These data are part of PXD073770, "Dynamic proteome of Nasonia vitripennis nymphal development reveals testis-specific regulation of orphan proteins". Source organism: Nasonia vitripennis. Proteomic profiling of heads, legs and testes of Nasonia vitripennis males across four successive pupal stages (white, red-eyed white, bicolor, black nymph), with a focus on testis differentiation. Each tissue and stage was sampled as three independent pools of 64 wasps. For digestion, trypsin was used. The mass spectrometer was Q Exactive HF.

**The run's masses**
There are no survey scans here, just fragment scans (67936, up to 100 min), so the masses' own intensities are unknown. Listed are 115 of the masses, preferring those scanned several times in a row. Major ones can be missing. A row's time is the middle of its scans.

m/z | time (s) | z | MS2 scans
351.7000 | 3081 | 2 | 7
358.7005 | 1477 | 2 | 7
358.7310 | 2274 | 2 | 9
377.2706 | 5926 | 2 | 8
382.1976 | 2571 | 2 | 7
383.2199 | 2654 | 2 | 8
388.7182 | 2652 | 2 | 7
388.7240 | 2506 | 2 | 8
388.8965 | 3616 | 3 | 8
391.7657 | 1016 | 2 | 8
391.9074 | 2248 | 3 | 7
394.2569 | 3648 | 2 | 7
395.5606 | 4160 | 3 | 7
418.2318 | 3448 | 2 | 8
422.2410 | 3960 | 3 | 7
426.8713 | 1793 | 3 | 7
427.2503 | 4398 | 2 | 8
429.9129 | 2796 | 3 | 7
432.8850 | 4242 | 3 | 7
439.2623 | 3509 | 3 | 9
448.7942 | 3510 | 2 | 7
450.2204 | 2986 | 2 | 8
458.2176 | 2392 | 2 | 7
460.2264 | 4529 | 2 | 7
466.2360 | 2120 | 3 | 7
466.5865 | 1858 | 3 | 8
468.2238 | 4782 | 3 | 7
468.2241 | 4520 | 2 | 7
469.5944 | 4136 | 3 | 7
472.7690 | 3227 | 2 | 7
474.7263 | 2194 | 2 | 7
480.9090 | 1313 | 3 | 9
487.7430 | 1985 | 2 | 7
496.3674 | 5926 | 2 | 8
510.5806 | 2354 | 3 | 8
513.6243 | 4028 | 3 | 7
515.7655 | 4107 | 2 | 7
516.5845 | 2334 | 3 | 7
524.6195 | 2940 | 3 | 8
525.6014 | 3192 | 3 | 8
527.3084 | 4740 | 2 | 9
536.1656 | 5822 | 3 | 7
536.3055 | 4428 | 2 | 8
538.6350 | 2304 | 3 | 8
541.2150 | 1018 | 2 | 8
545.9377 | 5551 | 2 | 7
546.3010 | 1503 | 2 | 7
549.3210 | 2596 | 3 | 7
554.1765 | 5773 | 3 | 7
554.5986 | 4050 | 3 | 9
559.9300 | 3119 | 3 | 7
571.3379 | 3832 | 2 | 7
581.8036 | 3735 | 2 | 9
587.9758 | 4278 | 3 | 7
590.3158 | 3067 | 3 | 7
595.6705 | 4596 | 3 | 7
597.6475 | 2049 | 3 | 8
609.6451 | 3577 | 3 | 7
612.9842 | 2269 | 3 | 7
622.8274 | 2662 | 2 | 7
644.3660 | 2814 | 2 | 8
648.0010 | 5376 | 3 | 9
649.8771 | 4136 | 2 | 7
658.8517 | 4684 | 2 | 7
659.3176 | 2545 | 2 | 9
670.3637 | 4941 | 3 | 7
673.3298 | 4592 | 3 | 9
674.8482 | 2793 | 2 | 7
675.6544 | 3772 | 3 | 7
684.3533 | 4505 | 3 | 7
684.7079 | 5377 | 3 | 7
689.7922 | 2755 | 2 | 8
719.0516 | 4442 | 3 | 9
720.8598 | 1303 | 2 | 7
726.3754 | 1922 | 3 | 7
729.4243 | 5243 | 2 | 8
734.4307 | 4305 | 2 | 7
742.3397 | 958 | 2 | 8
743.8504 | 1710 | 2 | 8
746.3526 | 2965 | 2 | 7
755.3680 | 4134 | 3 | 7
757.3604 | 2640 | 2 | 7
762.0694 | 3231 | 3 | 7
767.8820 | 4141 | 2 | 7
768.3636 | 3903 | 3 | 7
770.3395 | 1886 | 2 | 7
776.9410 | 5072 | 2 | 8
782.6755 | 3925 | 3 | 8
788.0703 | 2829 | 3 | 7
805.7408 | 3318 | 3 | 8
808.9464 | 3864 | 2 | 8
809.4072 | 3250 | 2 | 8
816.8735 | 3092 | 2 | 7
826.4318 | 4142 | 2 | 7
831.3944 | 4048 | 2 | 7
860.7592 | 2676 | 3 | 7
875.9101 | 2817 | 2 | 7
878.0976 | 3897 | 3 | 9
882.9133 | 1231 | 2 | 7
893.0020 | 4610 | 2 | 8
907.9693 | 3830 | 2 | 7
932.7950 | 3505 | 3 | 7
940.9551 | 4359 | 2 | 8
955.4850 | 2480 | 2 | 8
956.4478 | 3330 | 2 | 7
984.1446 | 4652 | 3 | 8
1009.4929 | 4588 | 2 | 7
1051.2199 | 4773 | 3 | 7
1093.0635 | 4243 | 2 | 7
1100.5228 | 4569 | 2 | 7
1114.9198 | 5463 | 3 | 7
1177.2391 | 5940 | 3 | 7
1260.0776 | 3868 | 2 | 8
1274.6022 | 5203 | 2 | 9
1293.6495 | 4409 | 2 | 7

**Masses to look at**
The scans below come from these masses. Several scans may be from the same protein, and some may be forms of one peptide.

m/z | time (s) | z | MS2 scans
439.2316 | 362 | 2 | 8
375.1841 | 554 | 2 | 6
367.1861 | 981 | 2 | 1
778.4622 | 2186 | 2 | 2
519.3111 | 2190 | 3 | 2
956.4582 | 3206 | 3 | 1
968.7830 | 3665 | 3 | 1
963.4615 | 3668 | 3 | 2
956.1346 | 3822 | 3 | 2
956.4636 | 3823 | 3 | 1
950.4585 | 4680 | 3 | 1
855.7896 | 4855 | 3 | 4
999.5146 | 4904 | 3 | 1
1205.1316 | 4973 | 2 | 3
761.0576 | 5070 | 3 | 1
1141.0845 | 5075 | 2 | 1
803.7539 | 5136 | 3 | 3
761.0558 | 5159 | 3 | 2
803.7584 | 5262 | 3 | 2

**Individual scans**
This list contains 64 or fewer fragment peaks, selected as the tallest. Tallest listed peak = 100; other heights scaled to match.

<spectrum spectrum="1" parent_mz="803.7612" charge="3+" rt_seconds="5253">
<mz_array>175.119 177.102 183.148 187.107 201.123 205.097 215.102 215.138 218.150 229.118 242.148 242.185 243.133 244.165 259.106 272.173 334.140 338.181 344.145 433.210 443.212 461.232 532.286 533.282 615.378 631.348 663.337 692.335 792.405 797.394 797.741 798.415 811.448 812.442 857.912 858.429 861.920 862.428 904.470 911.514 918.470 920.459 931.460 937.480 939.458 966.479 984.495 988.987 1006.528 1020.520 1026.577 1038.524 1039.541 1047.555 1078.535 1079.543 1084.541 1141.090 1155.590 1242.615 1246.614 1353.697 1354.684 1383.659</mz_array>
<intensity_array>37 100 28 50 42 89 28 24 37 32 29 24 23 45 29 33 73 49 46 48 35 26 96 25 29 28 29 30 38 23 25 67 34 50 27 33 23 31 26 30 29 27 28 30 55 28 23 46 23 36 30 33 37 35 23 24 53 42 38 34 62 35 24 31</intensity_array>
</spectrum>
Possible identities:
1) KLEAELQTLHSDLDELLNEAK, good, 90%
Peak assignments: 201.123 = y2-NH3; 218.150 = y2; 242.185 = b2; 338.181 = internal LHS; 344.145 = internal DLD; 443.212 = internal LEAE; 461.232 = y4; 692.335 = y12++; 797.394 = b14++; 797.741 = prec-H2O+++; 798.415 = y7-H2O; 812.442 = b7; 861.920 = b15++; 862.428 = b15++ isotope; 918.470 = b16++; 931.460 = y8; 966.479 = b17-NH3++; 984.495 = y17++; 1026.577 = b9; 1084.541 = y19++; 1141.090 = y20++; 1246.614 = y11; 1383.659 = y12

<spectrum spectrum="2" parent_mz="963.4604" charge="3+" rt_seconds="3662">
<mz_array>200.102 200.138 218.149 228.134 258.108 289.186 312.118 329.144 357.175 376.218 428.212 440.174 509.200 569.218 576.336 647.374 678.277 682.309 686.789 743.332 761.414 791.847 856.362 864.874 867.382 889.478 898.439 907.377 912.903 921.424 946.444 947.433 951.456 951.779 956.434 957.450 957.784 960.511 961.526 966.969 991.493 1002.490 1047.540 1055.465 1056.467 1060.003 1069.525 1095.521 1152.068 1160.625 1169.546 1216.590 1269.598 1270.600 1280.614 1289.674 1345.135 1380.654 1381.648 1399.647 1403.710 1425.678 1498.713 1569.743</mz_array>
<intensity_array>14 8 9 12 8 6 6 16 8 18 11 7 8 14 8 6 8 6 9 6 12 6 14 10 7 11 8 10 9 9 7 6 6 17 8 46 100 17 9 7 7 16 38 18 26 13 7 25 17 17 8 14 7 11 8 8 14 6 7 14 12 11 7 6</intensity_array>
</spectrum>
Possible identities:
1) QAEQELADAHEQLNELSAQNASISAAK and a sodium ion in place of a proton (+21.982 Da), position not fixed by the fragments, good, 90%
Peak assignments: 200.102 = b2; 200.138 = y2-H2O; 218.149 = y2; 228.134 = internal LN; 258.108 = internal EQ; 289.186 = y3; 312.118 = b3-NH3; 329.144 = b3; 357.175 = internal LNE; 376.218 = y4; 440.174 = b4-NH3; 569.218 = b5-NH3; 576.336 = y6; 647.374 = y7; 678.277 = b12-NH3++; 682.309 = b6-NH3; 686.789 = b12++; 743.332 = b13++; 761.414 = y8; 791.847 = b14-NH3++; 856.362 = b15-NH3++; 864.874 = b15++; 867.382 = b8-H2O; 889.478 = y9; 898.439 = y17++; 912.903 = b16-NH3++; 921.424 = b16++; 956.434 = b9; 957.450 = prec-H2O+++; 957.784 = prec-NH3+++; 960.511 = y10; 966.969 = y18++; 1002.490 = y19++; 1047.540 = y11; 1055.465 = b19-H2O++; 1060.003 = y20++; 1095.521 = y21++; 1152.068 = y22++; 1160.625 = y12; 1216.590 = y23++; 1280.614 = y24++; 1289.674 = y13; 1345.135 = y25++; 1380.654 = y26++; 1403.710 = y14

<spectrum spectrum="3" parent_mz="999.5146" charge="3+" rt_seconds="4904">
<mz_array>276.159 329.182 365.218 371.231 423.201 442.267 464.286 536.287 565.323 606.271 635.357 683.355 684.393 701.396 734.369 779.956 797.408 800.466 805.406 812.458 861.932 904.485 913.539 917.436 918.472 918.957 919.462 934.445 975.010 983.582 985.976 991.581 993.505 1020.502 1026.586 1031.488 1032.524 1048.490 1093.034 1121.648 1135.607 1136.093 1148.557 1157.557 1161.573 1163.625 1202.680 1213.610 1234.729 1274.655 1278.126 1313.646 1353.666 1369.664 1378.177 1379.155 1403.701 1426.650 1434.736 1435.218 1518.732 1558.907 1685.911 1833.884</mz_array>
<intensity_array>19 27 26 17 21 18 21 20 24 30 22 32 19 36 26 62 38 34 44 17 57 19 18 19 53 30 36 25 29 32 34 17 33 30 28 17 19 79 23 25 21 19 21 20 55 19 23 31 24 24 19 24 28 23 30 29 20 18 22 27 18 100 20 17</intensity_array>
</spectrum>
Against scan 1, the neutral mass is about 587.26 Da heavier. The peaks in common include scan 1's b7, b9, b14++, b15++ and b16++. Shifted by that mass, divided by the ion's charge: that scan's y2 to 805.406 (y7 here), y4 to 1048.490 (y9 here), y8 to 1518.732 (y13 here), y11 to 1833.884 (y16 here), y12++ to 985.976 (y17++ here).
Possible identities:
1) KLEAELQTLHSDLDELLNEAKNSEEK, good, 90%
Peak assignments: 276.159 = y2; 329.182 = internal EAK; 371.231 = b3; 442.267 = b4; 606.271 = y5; 683.355 = b12++; 684.393 = b6; 734.369 = y6; 797.408 = b14++; 805.406 = y7; 812.458 = b7; 861.932 = b15++; 917.436 = y16++; 918.472 = b16++; 934.445 = y8; 975.010 = b17++; 985.976 = y17++; 993.505 = prec-H2O+++; 1026.586 = b9; 1048.490 = y9; 1093.034 = y19++; 1148.557 = y20-NH3++; 1161.573 = y10; 1163.625 = b10; 1213.610 = y21++; 1274.655 = y11; 1278.126 = y22++; 1313.646 = y23++; 1369.664 = y24-NH3++; 1378.177 = y24++; 1403.701 = y12; 1518.732 = y13; 1833.884 = y16

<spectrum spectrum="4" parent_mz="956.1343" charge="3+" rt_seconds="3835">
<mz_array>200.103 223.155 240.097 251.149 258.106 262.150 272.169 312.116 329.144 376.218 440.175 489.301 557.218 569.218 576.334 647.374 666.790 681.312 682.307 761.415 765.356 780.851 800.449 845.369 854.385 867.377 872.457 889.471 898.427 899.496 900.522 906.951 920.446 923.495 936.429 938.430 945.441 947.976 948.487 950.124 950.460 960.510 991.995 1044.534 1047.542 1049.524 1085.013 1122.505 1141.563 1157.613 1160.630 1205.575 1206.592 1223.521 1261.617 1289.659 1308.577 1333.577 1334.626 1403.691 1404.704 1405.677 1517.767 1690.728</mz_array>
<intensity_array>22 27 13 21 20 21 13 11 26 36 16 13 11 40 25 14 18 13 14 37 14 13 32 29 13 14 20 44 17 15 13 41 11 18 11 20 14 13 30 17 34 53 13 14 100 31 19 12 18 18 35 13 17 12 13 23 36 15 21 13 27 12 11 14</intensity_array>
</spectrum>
Against scan 2, this peptide measures about 21.98 Da lighter. The peaks in common include scan 2's y6, y7, y8, y9, y10, y11, y12 and y13.
Possible identities:
1) QAEQELADAHEQLNELSAQNASISAAK, firm, 99%
Peak assignments: 200.103 = b2; 240.097 = internal EQ-H2O; 258.106 = internal EQ; 312.116 = b3-NH3; 329.144 = b3; 376.218 = y4; 440.175 = b4-NH3; 489.301 = y5; 569.218 = b5-NH3; 576.334 = y6; 647.374 = y7; 666.790 = b12-H2O++; 681.312 = b6-H2O; 682.307 = b6-NH3; 761.415 = y8; 780.851 = b14-NH3++; 845.369 = b15-NH3++; 867.377 = b8-H2O; 889.471 = y9; 938.430 = b9-H2O; 950.124 = prec-H2O+++; 950.460 = prec-NH3+++; 960.510 = y10; 1047.542 = y11; 1160.630 = y12; 1289.659 = y13; 1333.577 = b12-NH3

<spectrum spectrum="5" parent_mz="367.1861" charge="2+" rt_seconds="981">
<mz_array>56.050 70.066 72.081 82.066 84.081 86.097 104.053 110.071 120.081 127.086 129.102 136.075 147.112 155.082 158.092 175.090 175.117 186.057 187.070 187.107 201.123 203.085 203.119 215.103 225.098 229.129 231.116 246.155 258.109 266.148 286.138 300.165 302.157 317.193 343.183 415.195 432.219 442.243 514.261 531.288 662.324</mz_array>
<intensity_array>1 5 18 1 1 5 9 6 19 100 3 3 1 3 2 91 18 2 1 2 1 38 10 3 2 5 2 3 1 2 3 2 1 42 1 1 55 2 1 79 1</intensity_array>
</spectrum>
Possible identities:
1) AMVDAAR, firm, 99%
Peak assignments: 72.081 = imm(V); 104.053 = imm(M); 158.092 = y1-NH3; 175.090 = a2; 175.117 = y1; 187.070 = internal DA; 187.107 = internal VD-CO; 203.085 = b2; 203.119 = internal MV-CO; 215.103 = internal VD; 229.129 = y2-NH3; 231.116 = internal MV; 246.155 = y2; 258.109 = internal DAA; 266.148 = y5++; 286.138 = internal VDA; 300.165 = y3-NH3; 302.157 = b3; 317.193 = y3; 415.195 = y4-NH3; 432.219 = y4; 514.261 = y5-NH3; 531.288 = y5; 662.324 = y6

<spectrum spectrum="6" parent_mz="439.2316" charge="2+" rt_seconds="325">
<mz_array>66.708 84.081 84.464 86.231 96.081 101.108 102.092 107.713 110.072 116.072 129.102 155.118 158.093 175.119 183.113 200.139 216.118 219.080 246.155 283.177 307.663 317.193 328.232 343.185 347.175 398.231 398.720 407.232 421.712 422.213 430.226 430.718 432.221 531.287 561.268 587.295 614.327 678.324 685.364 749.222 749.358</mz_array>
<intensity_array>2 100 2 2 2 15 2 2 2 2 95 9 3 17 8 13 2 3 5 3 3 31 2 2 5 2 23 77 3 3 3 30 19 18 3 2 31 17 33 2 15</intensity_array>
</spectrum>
Relative to scan 5, this peptide measures about 144.09 Da heavier. Recurring here: that scan's y1, y2, y3, y4 and y5. Moved by the same mass: that scan's b2 to 347.175 (b3 here).
Possible identities:
1) KAM(ox)VDAAR, firm, 99%
Peak assignments: 84.081 = imm(K-NH3); 101.108 = a1; 158.093 = y1-NH3; 175.119 = y1; 183.113 = b2-NH3; 200.139 = b2; 246.155 = y2; 283.177 = b3-CH4SO; 317.193 = y3; 347.175 = b3; 407.232 = prec-CH4SO++; 430.226 = prec-H2O++; 430.718 = prec-NH3++; 432.221 = y4; 531.287 = y5; 561.268 = b5; 614.327 = y6-CH4SO; 678.324 = y6; 685.364 = y7-CH4SO; 749.358 = y7

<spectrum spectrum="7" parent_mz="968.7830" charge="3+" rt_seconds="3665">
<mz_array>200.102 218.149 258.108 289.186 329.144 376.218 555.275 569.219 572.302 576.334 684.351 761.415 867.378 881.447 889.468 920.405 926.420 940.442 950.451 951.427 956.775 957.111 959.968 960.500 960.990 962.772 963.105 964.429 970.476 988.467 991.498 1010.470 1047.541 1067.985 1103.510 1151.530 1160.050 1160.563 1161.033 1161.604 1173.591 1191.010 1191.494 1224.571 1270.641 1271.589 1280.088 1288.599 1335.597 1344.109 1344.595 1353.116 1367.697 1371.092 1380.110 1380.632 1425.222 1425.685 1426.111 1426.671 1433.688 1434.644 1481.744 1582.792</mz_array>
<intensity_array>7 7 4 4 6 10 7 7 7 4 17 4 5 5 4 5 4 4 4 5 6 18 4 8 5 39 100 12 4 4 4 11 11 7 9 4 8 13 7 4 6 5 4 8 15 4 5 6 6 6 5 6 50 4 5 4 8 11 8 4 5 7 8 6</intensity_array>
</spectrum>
Against scan 4, the neutral mass is about 37.95 Da heavier. Shared peaks include scan 4's b2, b3, y4, y6, y8, y9, y10 and y11.
Possible identities:
1) QAEQELADAHEQLNELSAQNASISAAK and a potassium ion in place of a proton (+37.956 Da), position not fixed by the fragments, good, 90%
Peak assignments: 200.102 = b2; 218.149 = y2; 258.108 = internal EQ; 289.186 = y3; 329.144 = b3; 376.218 = y4; 569.219 = b5-NH3; 572.302 = y12-NH3++; 576.334 = y6; 761.415 = y8; 867.378 = b8-H2O; 889.468 = y9; 920.405 = b16-H2O++; 960.500 = y10; 962.772 = prec-H2O+++; 963.105 = prec-NH3+++; 1010.470 = y19++; 1047.541 = y11; 1067.985 = y20++; 1103.510 = y21++; 1151.530 = y22-NH3++; 1160.050 = y22++; 1224.571 = y23++; 1280.088 = y24-NH3++; 1288.599 = y24++; 1344.109 = b25++; 1344.595 = y25-NH3++; 1353.116 = y25++; 1371.092 = b26-NH3++

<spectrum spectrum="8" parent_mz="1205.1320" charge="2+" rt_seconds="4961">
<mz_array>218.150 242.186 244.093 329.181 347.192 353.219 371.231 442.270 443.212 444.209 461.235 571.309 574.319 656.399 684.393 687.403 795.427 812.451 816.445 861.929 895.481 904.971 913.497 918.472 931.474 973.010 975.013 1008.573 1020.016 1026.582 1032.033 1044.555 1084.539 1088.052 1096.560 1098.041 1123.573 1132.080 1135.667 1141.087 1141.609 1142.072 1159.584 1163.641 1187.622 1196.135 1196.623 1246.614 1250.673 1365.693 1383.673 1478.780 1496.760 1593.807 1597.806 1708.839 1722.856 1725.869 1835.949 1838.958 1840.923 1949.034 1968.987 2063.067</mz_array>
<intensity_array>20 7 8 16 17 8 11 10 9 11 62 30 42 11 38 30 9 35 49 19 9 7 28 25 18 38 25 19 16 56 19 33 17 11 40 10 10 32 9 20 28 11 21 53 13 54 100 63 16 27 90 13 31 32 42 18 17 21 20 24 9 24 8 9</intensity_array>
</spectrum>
The same neutral mass as scan 1, at another charge, but 5 min earlier. The peaks in common include that scan's b16++, y2, y4, y8, y11, y12, y19++ and y20++.
Possible identities:
1) KLEAELQTLHSDLDELLNEAK, firm, 99%
Peak assignments: 218.150 = y2; 242.186 = b2; 244.093 = internal NE; 329.181 = y3-H2O; 347.192 = y3; 353.219 = b3-H2O; 371.231 = b3; 442.270 = b4; 443.212 = internal LEAE; 444.209 = y4-NH3; 461.235 = y4; 571.309 = b5; 574.319 = y5; 656.399 = a6; 684.393 = b6; 687.403 = y6; 795.427 = b7-NH3; 812.451 = b7; 816.445 = y7; 861.929 = b15++; 895.481 = b8-H2O; 913.497 = b8; 918.472 = b16++; 931.474 = y8; 975.013 = b17++; 1008.573 = b9-H2O; 1020.016 = y18++; 1026.582 = b9; 1032.033 = b18++; 1044.555 = y9; 1084.539 = y19++; 1088.052 = b19-NH3++; 1096.560 = b19++; 1132.080 = b20++; 1141.087 = y20++; 1159.584 = y10; 1163.641 = b10; 1196.623 = prec-NH3++; 1246.614 = y11; 1250.673 = b11; 1365.693 = b12; 1383.673 = y12; 1478.780 = b13; 1496.760 = y13; 1593.807 = b14; 1597.806 = y14; 1708.839 = y15-NH3; 1722.856 = b15; 1725.869 = y15; 1835.949 = b16; 1838.958 = y16; 1949.034 = b17; 2063.067 = b18

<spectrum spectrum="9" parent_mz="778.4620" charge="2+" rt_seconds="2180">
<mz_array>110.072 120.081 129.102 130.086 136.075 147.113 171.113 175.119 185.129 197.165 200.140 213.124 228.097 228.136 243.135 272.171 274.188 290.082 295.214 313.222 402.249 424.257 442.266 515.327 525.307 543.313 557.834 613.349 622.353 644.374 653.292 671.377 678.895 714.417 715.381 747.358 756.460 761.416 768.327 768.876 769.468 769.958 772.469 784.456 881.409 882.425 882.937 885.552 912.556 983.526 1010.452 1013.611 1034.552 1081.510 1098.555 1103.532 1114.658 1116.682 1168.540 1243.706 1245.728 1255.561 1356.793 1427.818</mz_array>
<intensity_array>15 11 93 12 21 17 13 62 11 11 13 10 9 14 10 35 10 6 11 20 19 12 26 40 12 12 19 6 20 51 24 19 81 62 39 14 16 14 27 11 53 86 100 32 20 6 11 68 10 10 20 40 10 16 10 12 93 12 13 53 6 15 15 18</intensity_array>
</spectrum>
Possible identities:
1) KALETQIKELQVR, firm, 99%
Peak assignments: 175.119 = y1; 185.129 = internal AL; 200.140 = b2; 228.136 = internal QV; 243.135 = internal LE; 274.188 = y2; 295.214 = b3-H2O; 313.222 = b3; 402.249 = y3; 424.257 = b4-H2O; 442.266 = b4; 515.327 = y4; 525.307 = b5-H2O; 543.313 = b5; 557.834 = y9++; 613.349 = y10-H2O++; 622.353 = y10++; 644.374 = y5; 671.377 = b6; 678.895 = y11++; 714.417 = y12++; 756.460 = a7; 769.468 = prec-H2O++; 769.958 = prec-NH3++; 772.469 = y6; 784.456 = b7; 885.552 = y7; 912.556 = b8; 1013.611 = y8; 1114.658 = y9; 1243.706 = y10; 1356.793 = y11; 1427.818 = y12

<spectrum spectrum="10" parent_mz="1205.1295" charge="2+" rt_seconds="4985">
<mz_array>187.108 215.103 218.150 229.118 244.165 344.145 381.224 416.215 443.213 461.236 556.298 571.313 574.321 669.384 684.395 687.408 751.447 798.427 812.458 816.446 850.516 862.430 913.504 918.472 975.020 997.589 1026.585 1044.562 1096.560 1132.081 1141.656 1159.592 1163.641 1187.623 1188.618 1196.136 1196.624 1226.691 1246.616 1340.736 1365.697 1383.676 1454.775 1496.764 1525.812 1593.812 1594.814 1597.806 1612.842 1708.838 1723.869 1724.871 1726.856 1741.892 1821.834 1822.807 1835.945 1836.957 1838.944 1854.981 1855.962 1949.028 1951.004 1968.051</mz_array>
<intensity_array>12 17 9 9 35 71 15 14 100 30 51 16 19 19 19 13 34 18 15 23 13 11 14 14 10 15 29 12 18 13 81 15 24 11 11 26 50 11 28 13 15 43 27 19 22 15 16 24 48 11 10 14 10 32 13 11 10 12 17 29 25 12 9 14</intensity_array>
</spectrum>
Same precursor as scan 8 and at about the same time. Shared peaks include scan 8's y7, y9, y10, y11, y12, y13, y14 and y16.
Possible identities:
1) KLEAELQTLHSDLDELLNEAK, firm, 99%
Peak assignments: 218.150 = y2; 229.118 = internal DL; 344.145 = internal DLD; 443.213 = internal LEAE; 461.236 = y4; 571.313 = b5; 574.321 = y5; 669.384 = y6-H2O; 684.395 = b6; 687.408 = y6; 798.427 = y7-H2O; 812.458 = b7; 816.446 = y7; 913.504 = b8; 918.472 = b16++; 975.020 = b17++; 1026.585 = b9; 1044.562 = y9; 1096.560 = b19++; 1132.081 = b20++; 1159.592 = y10; 1163.641 = b10; 1196.136 = prec-H2O++; 1196.624 = prec-NH3++; 1246.616 = y11; 1365.697 = b12; 1383.676 = y12; 1496.764 = y13; 1593.812 = b14; 1594.814 = b14 isotope; 1597.806 = y14; 1708.838 = y15-NH3; 1835.945 = b16; 1836.957 = b16 isotope; 1838.944 = y16; 1949.028 = b17

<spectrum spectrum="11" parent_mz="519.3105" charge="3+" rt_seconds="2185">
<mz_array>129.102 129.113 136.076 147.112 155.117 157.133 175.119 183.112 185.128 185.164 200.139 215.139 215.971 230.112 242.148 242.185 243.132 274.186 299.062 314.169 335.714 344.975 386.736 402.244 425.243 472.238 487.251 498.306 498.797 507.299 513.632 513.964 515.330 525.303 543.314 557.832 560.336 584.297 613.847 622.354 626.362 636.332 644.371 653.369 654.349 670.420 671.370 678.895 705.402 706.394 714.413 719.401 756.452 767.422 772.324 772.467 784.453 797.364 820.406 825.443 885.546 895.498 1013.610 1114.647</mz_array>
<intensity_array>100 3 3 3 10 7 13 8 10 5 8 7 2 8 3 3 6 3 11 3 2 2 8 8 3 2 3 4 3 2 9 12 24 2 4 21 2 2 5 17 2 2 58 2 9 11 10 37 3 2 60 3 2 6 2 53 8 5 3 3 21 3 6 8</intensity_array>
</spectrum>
Same neutral mass as scan 9, at another charge and at about the same time. Recurring here: scan 9's y6, y7, y8, y9, y9++, y10++, y11++ and y12++.
Possible identities:
1) KALETQIKELQVR, firm, 99%
Peak assignments: 129.113 = imm(R); 157.133 = internal AL-CO; 175.119 = y1; 183.112 = b2-NH3; 185.128 = internal AL; 200.139 = b2; 215.139 = internal LE-CO; 230.112 = internal TQ; 242.148 = internal QI; 242.185 = internal IK; 243.132 = internal LE; 274.186 = y2; 314.169 = internal ALE; 386.736 = y6++; 402.244 = y3; 425.243 = b4-NH3; 472.238 = internal LETQ; 498.306 = y4-NH3; 498.797 = y8-NH3++; 507.299 = y8++; 513.632 = prec-NH3+++; 513.964 = prec-NH3+++ isotope; 515.330 = y4; 525.303 = b5-H2O; 543.314 = b5; 557.832 = y9++; 613.847 = y10-NH3++; 622.354 = y10++; 626.362 = y5-H2O; 644.371 = y5; 653.369 = b6-H2O; 654.349 = b6-NH3; 671.370 = b6; 678.895 = y11++; 705.402 = y12-H2O++; 714.413 = y12++; 767.422 = b7-NH3; 772.467 = y6; 784.453 = b7; 885.546 = y7; 1013.610 = y8; 1114.647 = y9

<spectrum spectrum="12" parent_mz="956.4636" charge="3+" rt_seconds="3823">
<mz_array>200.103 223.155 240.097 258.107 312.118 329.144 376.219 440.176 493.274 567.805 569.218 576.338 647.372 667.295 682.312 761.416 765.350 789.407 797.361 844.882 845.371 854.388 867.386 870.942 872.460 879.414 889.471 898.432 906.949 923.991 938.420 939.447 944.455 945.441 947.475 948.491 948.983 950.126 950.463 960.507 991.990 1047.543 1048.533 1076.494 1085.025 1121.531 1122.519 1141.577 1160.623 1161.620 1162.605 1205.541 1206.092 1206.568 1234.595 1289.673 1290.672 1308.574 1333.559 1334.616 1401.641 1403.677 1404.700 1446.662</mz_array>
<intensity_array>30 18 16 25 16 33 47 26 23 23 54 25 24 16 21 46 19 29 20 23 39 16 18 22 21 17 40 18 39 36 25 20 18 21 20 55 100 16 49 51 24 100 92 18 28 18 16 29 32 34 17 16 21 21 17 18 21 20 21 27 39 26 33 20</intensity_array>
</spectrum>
Against scan 4, this peptide measures about 0.99 Da heavier. Shared peaks include that scan's y6, y7, y8, y9, y10, y11, y12 and y13.
Possible identities:
1) QAEQELADAHEQLN(deam)ELSAQNASISAAK, good, 90%
Peak assignments: 200.103 = b2; 240.097 = internal EQ-H2O; 258.107 = internal EQ; 312.118 = b3-NH3; 329.144 = b3; 376.219 = y4; 440.176 = b4-NH3; 569.218 = b5-NH3; 576.338 = y6; 647.372 = y7; 667.295 = b12-NH3++; 682.312 = b6-NH3; 761.416 = y8; 845.371 = b15-H2O++; 854.388 = b15++; 867.386 = b8-H2O; 872.460 = y9-NH3; 889.471 = y9; 938.420 = b9-H2O; 945.441 = b17-H2O++; 947.475 = y18-H2O++; 950.463 = prec-H2O+++; 960.507 = y10; 991.990 = y19++; 1047.543 = y11; 1076.494 = y21-NH3++; 1085.025 = y21++; 1141.577 = y22++; 1160.623 = y12; 1161.620 = y12 isotope; 1206.092 = y23++; 1289.673 = y13; 1290.672 = y13 isotope; 1333.559 = b12-NH3; 1334.616 = y25++; 1404.700 = y14; 1446.662 = b13-NH3

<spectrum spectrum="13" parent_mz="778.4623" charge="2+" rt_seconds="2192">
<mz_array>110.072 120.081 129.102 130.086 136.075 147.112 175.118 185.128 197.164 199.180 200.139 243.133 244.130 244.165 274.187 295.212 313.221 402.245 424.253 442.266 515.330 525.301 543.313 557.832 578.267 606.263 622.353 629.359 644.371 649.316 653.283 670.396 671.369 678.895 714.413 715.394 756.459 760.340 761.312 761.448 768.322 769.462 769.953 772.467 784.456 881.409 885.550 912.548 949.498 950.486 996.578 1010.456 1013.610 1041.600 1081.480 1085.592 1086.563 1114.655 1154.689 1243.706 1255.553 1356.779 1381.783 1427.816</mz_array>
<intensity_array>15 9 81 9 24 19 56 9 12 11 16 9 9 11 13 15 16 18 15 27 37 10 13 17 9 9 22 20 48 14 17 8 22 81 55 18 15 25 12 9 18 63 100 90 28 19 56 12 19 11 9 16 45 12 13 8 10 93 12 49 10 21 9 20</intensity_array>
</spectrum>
Same neutral mass as scan 11, in a different charge state and at about the same time. Shared peaks include scan 11's y6, y7, y8, y9, y9++, y10++, y11++ and y12++.
Possible identities:
1) KALETQIKELQVR, firm, 99%
Peak assignments: 175.118 = y1; 185.128 = internal AL; 200.139 = b2; 243.133 = internal LE; 274.187 = y2; 295.212 = b3-H2O; 313.221 = b3; 402.245 = y3; 424.253 = b4-H2O; 442.266 = b4; 515.330 = y4; 525.301 = b5-H2O; 543.313 = b5; 557.832 = y9++; 622.353 = y10++; 644.371 = y5; 671.369 = b6; 678.895 = y11++; 714.413 = y12++; 756.459 = a7; 769.462 = prec-H2O++; 769.953 = prec-NH3++; 772.467 = y6; 784.456 = b7; 885.550 = y7; 912.548 = b8; 996.578 = y8-NH3; 1013.610 = y8; 1041.600 = b9; 1114.655 = y9; 1243.706 = y10; 1356.779 = y11; 1427.816 = y12

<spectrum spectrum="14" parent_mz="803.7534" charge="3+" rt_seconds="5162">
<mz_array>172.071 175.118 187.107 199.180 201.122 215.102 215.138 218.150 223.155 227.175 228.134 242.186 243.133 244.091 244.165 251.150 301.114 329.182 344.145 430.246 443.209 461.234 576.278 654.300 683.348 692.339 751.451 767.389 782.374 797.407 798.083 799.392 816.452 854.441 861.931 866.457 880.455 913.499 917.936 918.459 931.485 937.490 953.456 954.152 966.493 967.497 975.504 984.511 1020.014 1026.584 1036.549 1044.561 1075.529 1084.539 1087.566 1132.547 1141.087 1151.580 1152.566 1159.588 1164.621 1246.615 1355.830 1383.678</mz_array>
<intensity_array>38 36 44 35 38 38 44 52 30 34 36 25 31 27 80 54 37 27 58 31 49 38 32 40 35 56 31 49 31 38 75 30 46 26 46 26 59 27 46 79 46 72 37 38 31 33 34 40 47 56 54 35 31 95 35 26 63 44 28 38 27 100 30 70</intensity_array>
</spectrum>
Same neutral mass as scan 10, at another charge, but 3 min later. The peaks in common include that scan's b16++, y2, y4, y7, y9, y10, y11 and y12.
Possible identities:
1) KLEAELQTLHSDLDELLNEAK, firm, 99%
Peak assignments: 199.180 = internal LL-CO; 201.122 = y2-NH3; 215.138 = internal TL; 218.150 = y2; 223.155 = internal LH-CO; 227.175 = internal LL; 228.134 = internal LN; 242.186 = b2; 243.133 = internal LE; 244.091 = internal NE; 251.150 = internal LH; 329.182 = y3-H2O; 344.145 = internal DLD; 461.234 = y4; 683.348 = b12++; 692.339 = y12++; 797.407 = b14++; 798.083 = prec-NH3+++; 816.452 = y7; 854.441 = y15-H2O++; 861.931 = b15++; 913.499 = b8; 918.459 = b16++; 931.485 = y8; 966.493 = b17-NH3++; 975.504 = y17-H2O++; 984.511 = y17++; 1020.014 = y18++; 1026.584 = b9; 1044.561 = y9; 1075.529 = y19-H2O++; 1084.539 = y19++; 1087.566 = b19-H2O++; 1141.087 = y20++; 1159.588 = y10; 1246.615 = y11; 1383.678 = y12
Likely also present: QGQYVPMAIEEQVAVIYC(cam)GVR [z=3] - 175.118 = y1; 576.278 = b5; 654.300 = y5; 767.389 = y6; 866.457 = y7; 937.490 = y8; 1164.621 = y10

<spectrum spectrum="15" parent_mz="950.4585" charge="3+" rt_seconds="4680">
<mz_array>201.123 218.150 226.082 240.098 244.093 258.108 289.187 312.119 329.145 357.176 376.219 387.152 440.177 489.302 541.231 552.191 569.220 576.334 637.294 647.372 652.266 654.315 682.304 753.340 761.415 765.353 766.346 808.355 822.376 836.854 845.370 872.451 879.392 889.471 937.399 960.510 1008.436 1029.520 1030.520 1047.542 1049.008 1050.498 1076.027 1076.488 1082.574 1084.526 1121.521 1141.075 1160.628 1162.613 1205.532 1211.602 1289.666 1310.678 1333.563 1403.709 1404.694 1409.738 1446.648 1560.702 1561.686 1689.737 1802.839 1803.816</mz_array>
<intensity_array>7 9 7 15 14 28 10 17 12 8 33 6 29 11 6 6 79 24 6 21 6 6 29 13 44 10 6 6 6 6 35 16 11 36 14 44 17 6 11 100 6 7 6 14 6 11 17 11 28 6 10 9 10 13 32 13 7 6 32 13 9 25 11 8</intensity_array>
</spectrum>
Against scan 4, this peptide measures about 17.03 Da lighter. Recurring here: scan 4's y6, y7, y8, y9, y10, y11, y12 and y13. Shifted by that mass: that scan's b3 to 312.119.
Possible identities:
1) (pyro)-QAEQELADAHEQLNELSAQNASISAAK, firm, 99%
Peak assignments: 201.123 = y2-NH3; 218.150 = y2; 226.082 = internal NE-H2O; 240.098 = internal EQ-H2O; 244.093 = internal NE; 258.108 = internal EQ; 289.187 = y3; 312.119 = b3; 329.145 = internal AEQ; 357.176 = internal LNE; 376.219 = y4; 387.152 = internal EQE; 440.177 = b4; 489.302 = y5; 552.191 = b5-NH3; 569.220 = b5; 576.334 = y6; 647.372 = y7; 682.304 = b6; 753.340 = b7; 761.415 = y8; 836.854 = b15-NH3++; 845.370 = b15++; 872.451 = y9-NH3; 889.471 = y9; 960.510 = y10; 1030.520 = y11-NH3; 1047.542 = y11; 1049.008 = y20++; 1076.027 = y21-NH3++; 1084.526 = y21++; 1141.075 = y22++; 1160.628 = y12; 1289.666 = y13; 1333.563 = b12; 1403.709 = y14; 1446.648 = b13; 1560.702 = b14; 1689.737 = b15

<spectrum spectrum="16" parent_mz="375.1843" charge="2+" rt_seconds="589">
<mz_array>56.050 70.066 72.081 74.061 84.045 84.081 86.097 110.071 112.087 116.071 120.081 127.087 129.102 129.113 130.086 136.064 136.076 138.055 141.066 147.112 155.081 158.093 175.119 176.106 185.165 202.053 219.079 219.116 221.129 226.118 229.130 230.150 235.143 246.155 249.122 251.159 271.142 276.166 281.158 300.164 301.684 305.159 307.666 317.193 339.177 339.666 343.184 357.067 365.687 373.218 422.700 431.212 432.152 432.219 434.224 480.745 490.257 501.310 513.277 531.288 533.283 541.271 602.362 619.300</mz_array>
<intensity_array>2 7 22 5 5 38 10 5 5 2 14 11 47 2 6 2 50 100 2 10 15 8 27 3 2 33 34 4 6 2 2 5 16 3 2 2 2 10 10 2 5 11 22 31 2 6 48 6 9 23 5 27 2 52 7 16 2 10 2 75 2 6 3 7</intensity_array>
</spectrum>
Against scan 5, the neutral mass is about 16.00 Da heavier. Recurring here: that scan's y1, y2, y3, y4 and y5. Moved by the same mass: scan 5's b2 to 219.079.
Possible identities:
1) AM(ox)VDAAR, firm, 99%
Peak assignments: 72.081 = imm(V); 112.087 = imm(R-NH3); 129.113 = imm(R); 155.081 = b2-CH4SO; 158.093 = y1-NH3; 175.119 = y1; 219.079 = b2; 229.130 = y2-NH3; 246.155 = y2; 300.164 = y3-NH3; 307.666 = y6-CH4SO++; 317.193 = y3; 339.666 = y6++; 343.184 = prec-CH4SO++; 432.219 = y4; 513.277 = y5-H2O; 531.288 = y5

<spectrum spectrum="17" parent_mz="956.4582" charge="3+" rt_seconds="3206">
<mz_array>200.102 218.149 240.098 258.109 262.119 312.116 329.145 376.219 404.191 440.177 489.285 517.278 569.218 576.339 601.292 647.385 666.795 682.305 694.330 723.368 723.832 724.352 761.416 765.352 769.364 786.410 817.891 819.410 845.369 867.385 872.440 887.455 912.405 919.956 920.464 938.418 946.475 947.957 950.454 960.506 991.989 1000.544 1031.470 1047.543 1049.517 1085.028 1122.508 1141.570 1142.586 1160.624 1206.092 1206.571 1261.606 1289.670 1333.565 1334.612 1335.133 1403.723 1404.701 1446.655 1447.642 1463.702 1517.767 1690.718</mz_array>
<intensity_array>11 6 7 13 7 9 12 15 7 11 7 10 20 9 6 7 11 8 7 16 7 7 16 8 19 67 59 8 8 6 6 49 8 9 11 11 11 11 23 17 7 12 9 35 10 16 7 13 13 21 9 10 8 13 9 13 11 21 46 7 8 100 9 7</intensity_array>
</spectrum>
The same precursor as scan 12, but 10 min earlier. Recurring here: scan 12's y11, y12, y13, y14, y19++, y21++, y22++ and y23++.
Possible identities:
1) QAEQELADAHEQLN(deam)ELSAQNASISAAK, fair, 70%
2) QAEQELADAHEQ(deam)LNELSAQNASISAAK, speculative, 20%
The site of the modification is ambiguous.
Peak assignments (top candidate): 200.102 = b2; 218.149 = y2; 240.098 = internal EQ-H2O; 258.109 = internal EQ; 312.116 = b3-NH3; 329.145 = b3; 376.219 = y4; 440.177 = b4-NH3; 569.218 = b5-NH3; 576.339 = y6; 647.385 = y7; 666.795 = b12-H2O++; 682.305 = b6-NH3; 694.330 = y14-NH3++; 723.832 = b13-NH3++; 761.416 = y8; 845.369 = b15-H2O++; 867.385 = b8-H2O; 872.440 = y9-NH3; 938.418 = b9-H2O; 947.957 = y18-NH3++; 950.454 = prec-H2O+++; 960.506 = y10; 991.989 = y19++; 1047.543 = y11; 1049.517 = y20++; 1085.028 = y21++; 1141.570 = y22++; 1160.624 = y12; 1206.092 = y23++; 1261.606 = y24-NH3++; 1289.670 = y13; 1333.565 = b12-NH3; 1404.701 = y14; 1446.655 = b13-NH3; 1463.702 = b13; 1517.767 = y15; 1690.718 = b15-NH3

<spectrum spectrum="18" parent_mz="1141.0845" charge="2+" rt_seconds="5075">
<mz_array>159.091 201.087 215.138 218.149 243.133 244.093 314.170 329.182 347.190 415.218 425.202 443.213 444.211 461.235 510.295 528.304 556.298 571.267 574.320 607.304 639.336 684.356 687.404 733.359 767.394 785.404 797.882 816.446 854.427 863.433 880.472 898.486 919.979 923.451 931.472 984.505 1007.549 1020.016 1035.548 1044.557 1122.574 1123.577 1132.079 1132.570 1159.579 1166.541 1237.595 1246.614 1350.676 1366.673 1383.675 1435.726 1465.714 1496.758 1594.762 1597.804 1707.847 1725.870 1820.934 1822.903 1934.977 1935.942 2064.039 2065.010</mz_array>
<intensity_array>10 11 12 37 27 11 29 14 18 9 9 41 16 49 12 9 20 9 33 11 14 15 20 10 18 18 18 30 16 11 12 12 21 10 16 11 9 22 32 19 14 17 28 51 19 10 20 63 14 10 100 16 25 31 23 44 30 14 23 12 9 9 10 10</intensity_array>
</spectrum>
Relative to scan 14, the neutral mass is about 128.08 Da lighter. Recurring here: scan 14's y7, y8, y9, y10, y11, y12, y17++ and y18++. Moved by the same mass, divided by the ion's charge: scan 14's b8 to 785.404 (b7 here), b9 to 898.486 (b8 here), b14++ to 733.359 (b13++ here), b15++ to 797.882 (b14++ here), b16++ to 854.427 (b15++ here).
Possible identities:
1) LEAELQTLHSDLDELLNEAK, firm, 99%
Peak assignments: 201.087 = internal EA; 215.138 = a2; 218.149 = y2; 243.133 = b2; 244.093 = internal NE; 314.170 = b3; 329.182 = y3-H2O; 347.190 = y3; 415.218 = a4; 425.202 = b4-H2O; 443.213 = b4; 444.211 = y4-NH3; 461.235 = y4; 528.304 = a5; 556.298 = b5; 574.320 = y5; 684.356 = b6; 687.404 = y6; 733.359 = b13++; 767.394 = b7-H2O; 785.404 = b7; 797.882 = b14++; 816.446 = y7; 854.427 = b15++; 863.433 = y15++; 880.472 = b8-H2O; 898.486 = b8; 919.979 = y16++; 931.472 = y8; 984.505 = y17++; 1007.549 = a9; 1020.016 = y18++; 1035.548 = b9; 1044.557 = y9; 1122.574 = b10; 1123.577 = b10 isotope; 1132.079 = prec-H2O++; 1132.570 = prec-NH3++; 1159.579 = y10; 1237.595 = b11; 1246.614 = y11; 1350.676 = b12; 1383.675 = y12; 1465.714 = b13; 1496.758 = y13; 1594.762 = b14; 1597.804 = y14; 1707.847 = b15; 1725.870 = y15; 1820.934 = b16; 1934.977 = b17

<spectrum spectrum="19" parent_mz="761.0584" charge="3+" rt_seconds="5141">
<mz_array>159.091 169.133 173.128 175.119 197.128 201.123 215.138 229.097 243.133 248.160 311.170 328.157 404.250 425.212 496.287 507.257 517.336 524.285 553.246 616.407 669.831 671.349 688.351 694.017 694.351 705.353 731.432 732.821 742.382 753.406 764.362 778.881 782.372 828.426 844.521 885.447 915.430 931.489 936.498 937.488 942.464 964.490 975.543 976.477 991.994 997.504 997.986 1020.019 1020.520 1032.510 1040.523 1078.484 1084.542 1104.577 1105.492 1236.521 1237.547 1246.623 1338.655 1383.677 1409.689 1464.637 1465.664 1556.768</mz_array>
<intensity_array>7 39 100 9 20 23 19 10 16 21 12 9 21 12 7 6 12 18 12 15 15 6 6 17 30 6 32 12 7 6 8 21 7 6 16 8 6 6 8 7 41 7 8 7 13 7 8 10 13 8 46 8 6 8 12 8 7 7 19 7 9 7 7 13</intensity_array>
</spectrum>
The same neutral mass as scan 18, at another charge. Recurring here: scan 18's b2, y11, y12 and y18++.
Possible identities:
1) LEAELQTLHSDLDELLNEAK, good, 90%
Peak assignments: 201.123 = y2-NH3; 215.138 = a2; 243.133 = b2; 1020.019 = y18++; 1020.520 = y18++ isotope; 1032.510 = b18++; 1084.542 = y19++; 1104.577 = b10-H2O; 1246.623 = y11; 1383.677 = y12

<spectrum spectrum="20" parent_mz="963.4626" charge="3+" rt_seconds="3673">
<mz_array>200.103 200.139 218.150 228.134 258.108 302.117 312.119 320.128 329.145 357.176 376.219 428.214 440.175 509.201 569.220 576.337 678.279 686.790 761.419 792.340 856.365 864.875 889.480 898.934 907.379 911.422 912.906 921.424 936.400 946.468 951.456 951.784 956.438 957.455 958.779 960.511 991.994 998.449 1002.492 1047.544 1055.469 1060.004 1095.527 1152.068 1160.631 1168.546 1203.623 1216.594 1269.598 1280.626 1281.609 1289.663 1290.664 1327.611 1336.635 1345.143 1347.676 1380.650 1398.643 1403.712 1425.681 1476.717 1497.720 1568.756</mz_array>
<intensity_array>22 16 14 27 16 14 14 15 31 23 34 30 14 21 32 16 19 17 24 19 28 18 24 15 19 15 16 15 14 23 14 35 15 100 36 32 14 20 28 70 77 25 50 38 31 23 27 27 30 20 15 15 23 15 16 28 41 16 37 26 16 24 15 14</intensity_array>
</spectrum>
The same precursor as scan 2 and at about the same time. Shared peaks include scan 2's y19++, y20++, y21++, y22++, y23++, y24++, y25++ and y26++.
Possible identities:
1) QAEQELADAHEQLNELSAQNASISAAK and a sodium ion in place of a proton (+21.982 Da), position not fixed by the fragments, good, 90%
Peak assignments: 200.103 = b2; 200.139 = y2-H2O; 218.150 = y2; 228.134 = internal LN; 258.108 = internal EQ; 312.119 = b3-NH3; 329.145 = b3; 357.176 = internal LNE; 376.219 = y4; 440.175 = b4-NH3; 569.220 = b5-NH3; 576.337 = y6; 678.279 = b12-NH3++; 686.790 = b12++; 761.419 = y8; 856.365 = b15-NH3++; 864.875 = b15++; 889.480 = y9; 912.906 = b16-NH3++; 921.424 = b16++; 956.438 = b9; 957.455 = prec-H2O+++; 960.511 = y10; 1002.492 = y19++; 1047.544 = y11; 1055.469 = b19-H2O++; 1060.004 = y20++; 1095.527 = y21++; 1152.068 = y22++; 1160.631 = y12; 1216.594 = y23++; 1280.626 = y24++; 1289.663 = y13; 1290.664 = y13 isotope; 1327.611 = b25-NH3++; 1336.635 = y25-NH3++; 1345.143 = y25++; 1380.650 = y26++; 1403.712 = y14

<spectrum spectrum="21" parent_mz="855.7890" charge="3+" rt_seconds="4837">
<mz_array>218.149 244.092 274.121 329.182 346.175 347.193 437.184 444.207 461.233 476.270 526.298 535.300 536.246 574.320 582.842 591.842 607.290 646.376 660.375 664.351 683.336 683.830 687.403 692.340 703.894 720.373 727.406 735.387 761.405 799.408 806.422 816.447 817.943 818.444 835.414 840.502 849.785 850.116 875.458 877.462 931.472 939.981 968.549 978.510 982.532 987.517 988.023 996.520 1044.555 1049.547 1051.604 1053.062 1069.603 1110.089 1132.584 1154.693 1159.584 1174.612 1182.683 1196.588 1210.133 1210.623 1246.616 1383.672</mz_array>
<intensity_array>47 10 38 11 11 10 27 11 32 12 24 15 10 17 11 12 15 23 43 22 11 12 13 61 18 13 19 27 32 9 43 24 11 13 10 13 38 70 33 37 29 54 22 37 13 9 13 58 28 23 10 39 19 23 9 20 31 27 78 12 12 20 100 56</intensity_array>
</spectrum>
Against scan 1, the neutral mass is about 156.08 Da heavier. The peaks in common include scan 1's y2, y4, y8, y11, y12 and y12++. Shifted by that mass, divided by the ion's charge: that scan's b9 to 1182.683 (b10 here), b15++ to 939.981 (b16++ here), b16++ to 996.520 (b17++ here).
Possible identities:
1) RKLEAELQTLHSDLDELLNEAK, firm, 99%
Peak assignments: 218.149 = y2; 244.092 = internal NE; 329.182 = y3-H2O; 347.193 = y3; 444.207 = y4-NH3; 461.233 = y4; 476.270 = b8-NH3++; 526.298 = b9-H2O++; 535.300 = b9++; 574.320 = y5; 582.842 = b10-H2O++; 591.842 = b10++; 660.375 = b11++; 683.336 = y12-H2O++; 683.830 = y12-NH3++; 687.403 = y6; 692.340 = y12++; 703.894 = b12++; 727.406 = b6; 761.405 = b13++; 799.408 = y14++; 816.447 = y7; 817.943 = b14++; 818.444 = b14++ isotope; 840.502 = b7; 849.785 = prec-H2O+++; 850.116 = prec-NH3+++; 875.458 = b15++; 931.472 = y8; 939.981 = b16++; 968.549 = b8; 987.517 = b17-H2O++; 988.023 = b17-H2O++ isotope; 996.520 = b17++; 1044.555 = y9; 1053.062 = b18++; 1069.603 = b9; 1110.089 = b19++; 1154.693 = a10; 1159.584 = y10; 1174.612 = b20++; 1182.683 = b10; 1210.133 = b21++; 1246.616 = y11; 1383.672 = y12
Likely also present: LC(cam)YVALDFEQEM(ox)ATAAASTSLEK [z=3] - 274.121 = b2; 437.184 = b3; 607.290 = b5; 664.351 = y6; 720.373 = b6; 735.387 = y7; 806.422 = y8; 877.462 = y9; 978.510 = y10; 1049.547 = y11; 1196.588 = y12

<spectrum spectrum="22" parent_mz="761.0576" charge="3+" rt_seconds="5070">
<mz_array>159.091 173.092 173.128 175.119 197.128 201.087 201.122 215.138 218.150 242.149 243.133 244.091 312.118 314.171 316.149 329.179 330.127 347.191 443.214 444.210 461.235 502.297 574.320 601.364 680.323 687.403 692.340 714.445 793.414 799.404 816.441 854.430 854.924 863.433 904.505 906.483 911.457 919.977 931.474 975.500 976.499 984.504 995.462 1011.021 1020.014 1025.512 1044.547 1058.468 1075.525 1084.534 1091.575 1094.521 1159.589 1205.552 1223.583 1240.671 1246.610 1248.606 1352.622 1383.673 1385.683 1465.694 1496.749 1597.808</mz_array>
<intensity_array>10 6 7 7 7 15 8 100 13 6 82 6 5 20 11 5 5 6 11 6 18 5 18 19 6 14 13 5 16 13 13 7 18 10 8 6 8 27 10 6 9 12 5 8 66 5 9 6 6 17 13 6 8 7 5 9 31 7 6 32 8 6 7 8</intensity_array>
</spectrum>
Same precursor as scan 19. Recurring here: that scan's b2, y11, y12, y18++ and y19++.
Possible identities:
1) LEAELQTLHSDLDELLNEAK, firm, 99%
Peak assignments: 173.092 = internal EA-CO; 201.087 = internal EA; 201.122 = y2-NH3; 215.138 = a2; 218.150 = y2; 242.149 = internal LQ; 243.133 = b2; 244.091 = internal NE; 312.118 = internal EAE-H2O; 314.171 = b3; 316.149 = internal SDL; 329.179 = y3-H2O; 330.127 = internal EAE; 347.191 = y3; 443.214 = b4; 444.210 = y4-NH3; 461.235 = y4; 574.320 = y5; 687.403 = y6; 692.340 = y12++; 799.404 = y14++; 816.441 = y7; 854.430 = b15++; 854.924 = y15-NH3++; 863.433 = y15++; 911.457 = y16-NH3++; 919.977 = y16++; 931.474 = y8; 975.500 = y17-H2O++; 984.504 = y17++; 1011.021 = y18-H2O++; 1020.014 = y18++; 1044.547 = y9; 1075.525 = y19-H2O++; 1084.534 = y19++; 1159.589 = y10; 1246.610 = y11; 1383.673 = y12; 1465.694 = b13; 1496.749 = y13; 1597.808 = y14

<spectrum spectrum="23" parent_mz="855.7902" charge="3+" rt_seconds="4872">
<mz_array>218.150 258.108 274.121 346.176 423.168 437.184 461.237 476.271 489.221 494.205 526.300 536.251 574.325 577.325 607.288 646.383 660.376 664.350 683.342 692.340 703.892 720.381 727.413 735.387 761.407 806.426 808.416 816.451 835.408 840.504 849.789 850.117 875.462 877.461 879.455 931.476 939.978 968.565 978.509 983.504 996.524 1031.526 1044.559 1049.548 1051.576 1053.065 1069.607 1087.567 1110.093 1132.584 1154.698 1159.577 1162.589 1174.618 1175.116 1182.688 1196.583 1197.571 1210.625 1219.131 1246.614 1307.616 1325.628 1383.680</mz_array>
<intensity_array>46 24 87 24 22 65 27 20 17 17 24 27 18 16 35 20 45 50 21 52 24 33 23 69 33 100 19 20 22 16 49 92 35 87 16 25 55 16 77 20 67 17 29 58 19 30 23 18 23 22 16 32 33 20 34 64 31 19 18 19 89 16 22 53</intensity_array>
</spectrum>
The same precursor as scan 21. Recurring here: scan 21's y5, y7, y8, y9, y10, y11, y12 and y12++.
Possible identities:
1) RKLEAELQTLHSDLDELLNEAK, firm, 99%
Peak assignments: 218.150 = y2; 461.237 = y4; 476.271 = b8-NH3++; 526.300 = b9-H2O++; 574.325 = y5; 660.376 = b11++; 683.342 = y12-H2O++; 692.340 = y12++; 703.892 = b12++; 727.413 = b6; 761.407 = b13++; 816.451 = y7; 840.504 = b7; 849.789 = prec-H2O+++; 850.117 = prec-NH3+++; 875.462 = b15++; 931.476 = y8; 939.978 = b16++; 968.565 = b8; 996.524 = b17++; 1044.559 = y9; 1051.576 = b9-H2O; 1053.065 = b18++; 1069.607 = b9; 1110.093 = b19++; 1132.584 = y20-NH3++; 1154.698 = a10; 1159.577 = y10; 1174.618 = b20++; 1175.116 = b20++ isotope; 1182.688 = b10; 1246.614 = y11; 1383.680 = y12
Likely also present: LC(cam)YVALDFEQEM(ox)ATAAASTSLEK [z=3] - 274.121 = b2; 437.184 = b3; 536.251 = b4; 664.350 = y6; 720.381 = b6; 735.387 = y7; 806.426 = y8; 835.408 = b7; 877.461 = y9; 978.509 = y10; 1049.548 = y11; 1196.583 = y12; 1325.628 = y13

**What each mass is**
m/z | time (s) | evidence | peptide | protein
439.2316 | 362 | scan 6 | KAM(ox)VDAAR | Myosin heavy chain, muscle (A0A7M7QTN5)
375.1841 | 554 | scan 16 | AM(ox)VDAAR | Myosin heavy chain, muscle (A0A7M7QTN5)
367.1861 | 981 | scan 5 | AMVDAAR | Myosin heavy chain, muscle (A0A7M7QTN5)
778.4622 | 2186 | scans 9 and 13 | KALETQIKELQVR | Myosin heavy chain, muscle (A0A7M7QTN5)
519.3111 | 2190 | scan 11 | KALETQIKELQVR | Myosin heavy chain, muscle (A0A7M7QTN5)
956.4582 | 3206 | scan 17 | QAEQELADAHEQLN(deam)ELSAQNASISAAK (site uncertain) | Myosin heavy chain, muscle (A0A7M7QTN5)
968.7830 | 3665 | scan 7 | QAEQELADAHEQLNELSAQNASISAAK and a potassium ion in place of a proton (+37.956 Da), position not fixed by the fragments | Myosin heavy chain, muscle (A0A7M7QTN5)
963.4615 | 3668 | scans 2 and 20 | QAEQELADAHEQLNELSAQNASISAAK with a sodium ion in place of a proton (+21.982 Da) (unlocalised) | Myosin heavy chain, muscle (A0A7M7QTN5)
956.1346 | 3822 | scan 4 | QAEQELADAHEQLNELSAQNASISAAK | Myosin heavy chain, muscle (A0A7M7QTN5)
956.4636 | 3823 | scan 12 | QAEQELADAHEQLN(deam)ELSAQNASISAAK | Myosin heavy chain, muscle (A0A7M7QTN5)
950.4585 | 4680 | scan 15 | (pyro)-QAEQELADAHEQLNELSAQNASISAAK | Myosin heavy chain, muscle (A0A7M7QTN5)
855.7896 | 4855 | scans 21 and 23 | RKLEAELQTLHSDLDELLNEAK | Myosin heavy chain, muscle (A0A7M7QTN5)
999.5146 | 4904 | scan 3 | KLEAELQTLHSDLDELLNEAKNSEEK | Myosin heavy chain, muscle (A0A7M7QTN5)
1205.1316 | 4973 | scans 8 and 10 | KLEAELQTLHSDLDELLNEAK | Myosin heavy chain, muscle (A0A7M7QTN5)
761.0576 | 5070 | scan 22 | LEAELQTLHSDLDELLNEAK | Myosin heavy chain, muscle (A0A7M7QTN5)
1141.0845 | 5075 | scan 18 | LEAELQTLHSDLDELLNEAK | Myosin heavy chain, muscle (A0A7M7QTN5)
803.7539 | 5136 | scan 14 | KLEAELQTLHSDLDELLNEAK | Myosin heavy chain, muscle (A0A7M7QTN5)
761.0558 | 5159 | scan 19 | LEAELQTLHSDLDELLNEAK | Myosin heavy chain, muscle (A0A7M7QTN5)
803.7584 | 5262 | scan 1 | KLEAELQTLHSDLDELLNEAK | Myosin heavy chain, muscle (A0A7M7QTN5)

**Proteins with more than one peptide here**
- Scans 1, 2, 3, 4, 5, 6, 7, 8, 9, 10, 11, 12, 13, 14, 15, 16, 17, 18, 19, 20, 21, 22 and 23: 8 peptides of Myosin heavy chain, muscle (A0A7M7QTN5). These scans cover residues 1703-1756, 1759-1766 and 1786-1798 of its 1965 residues.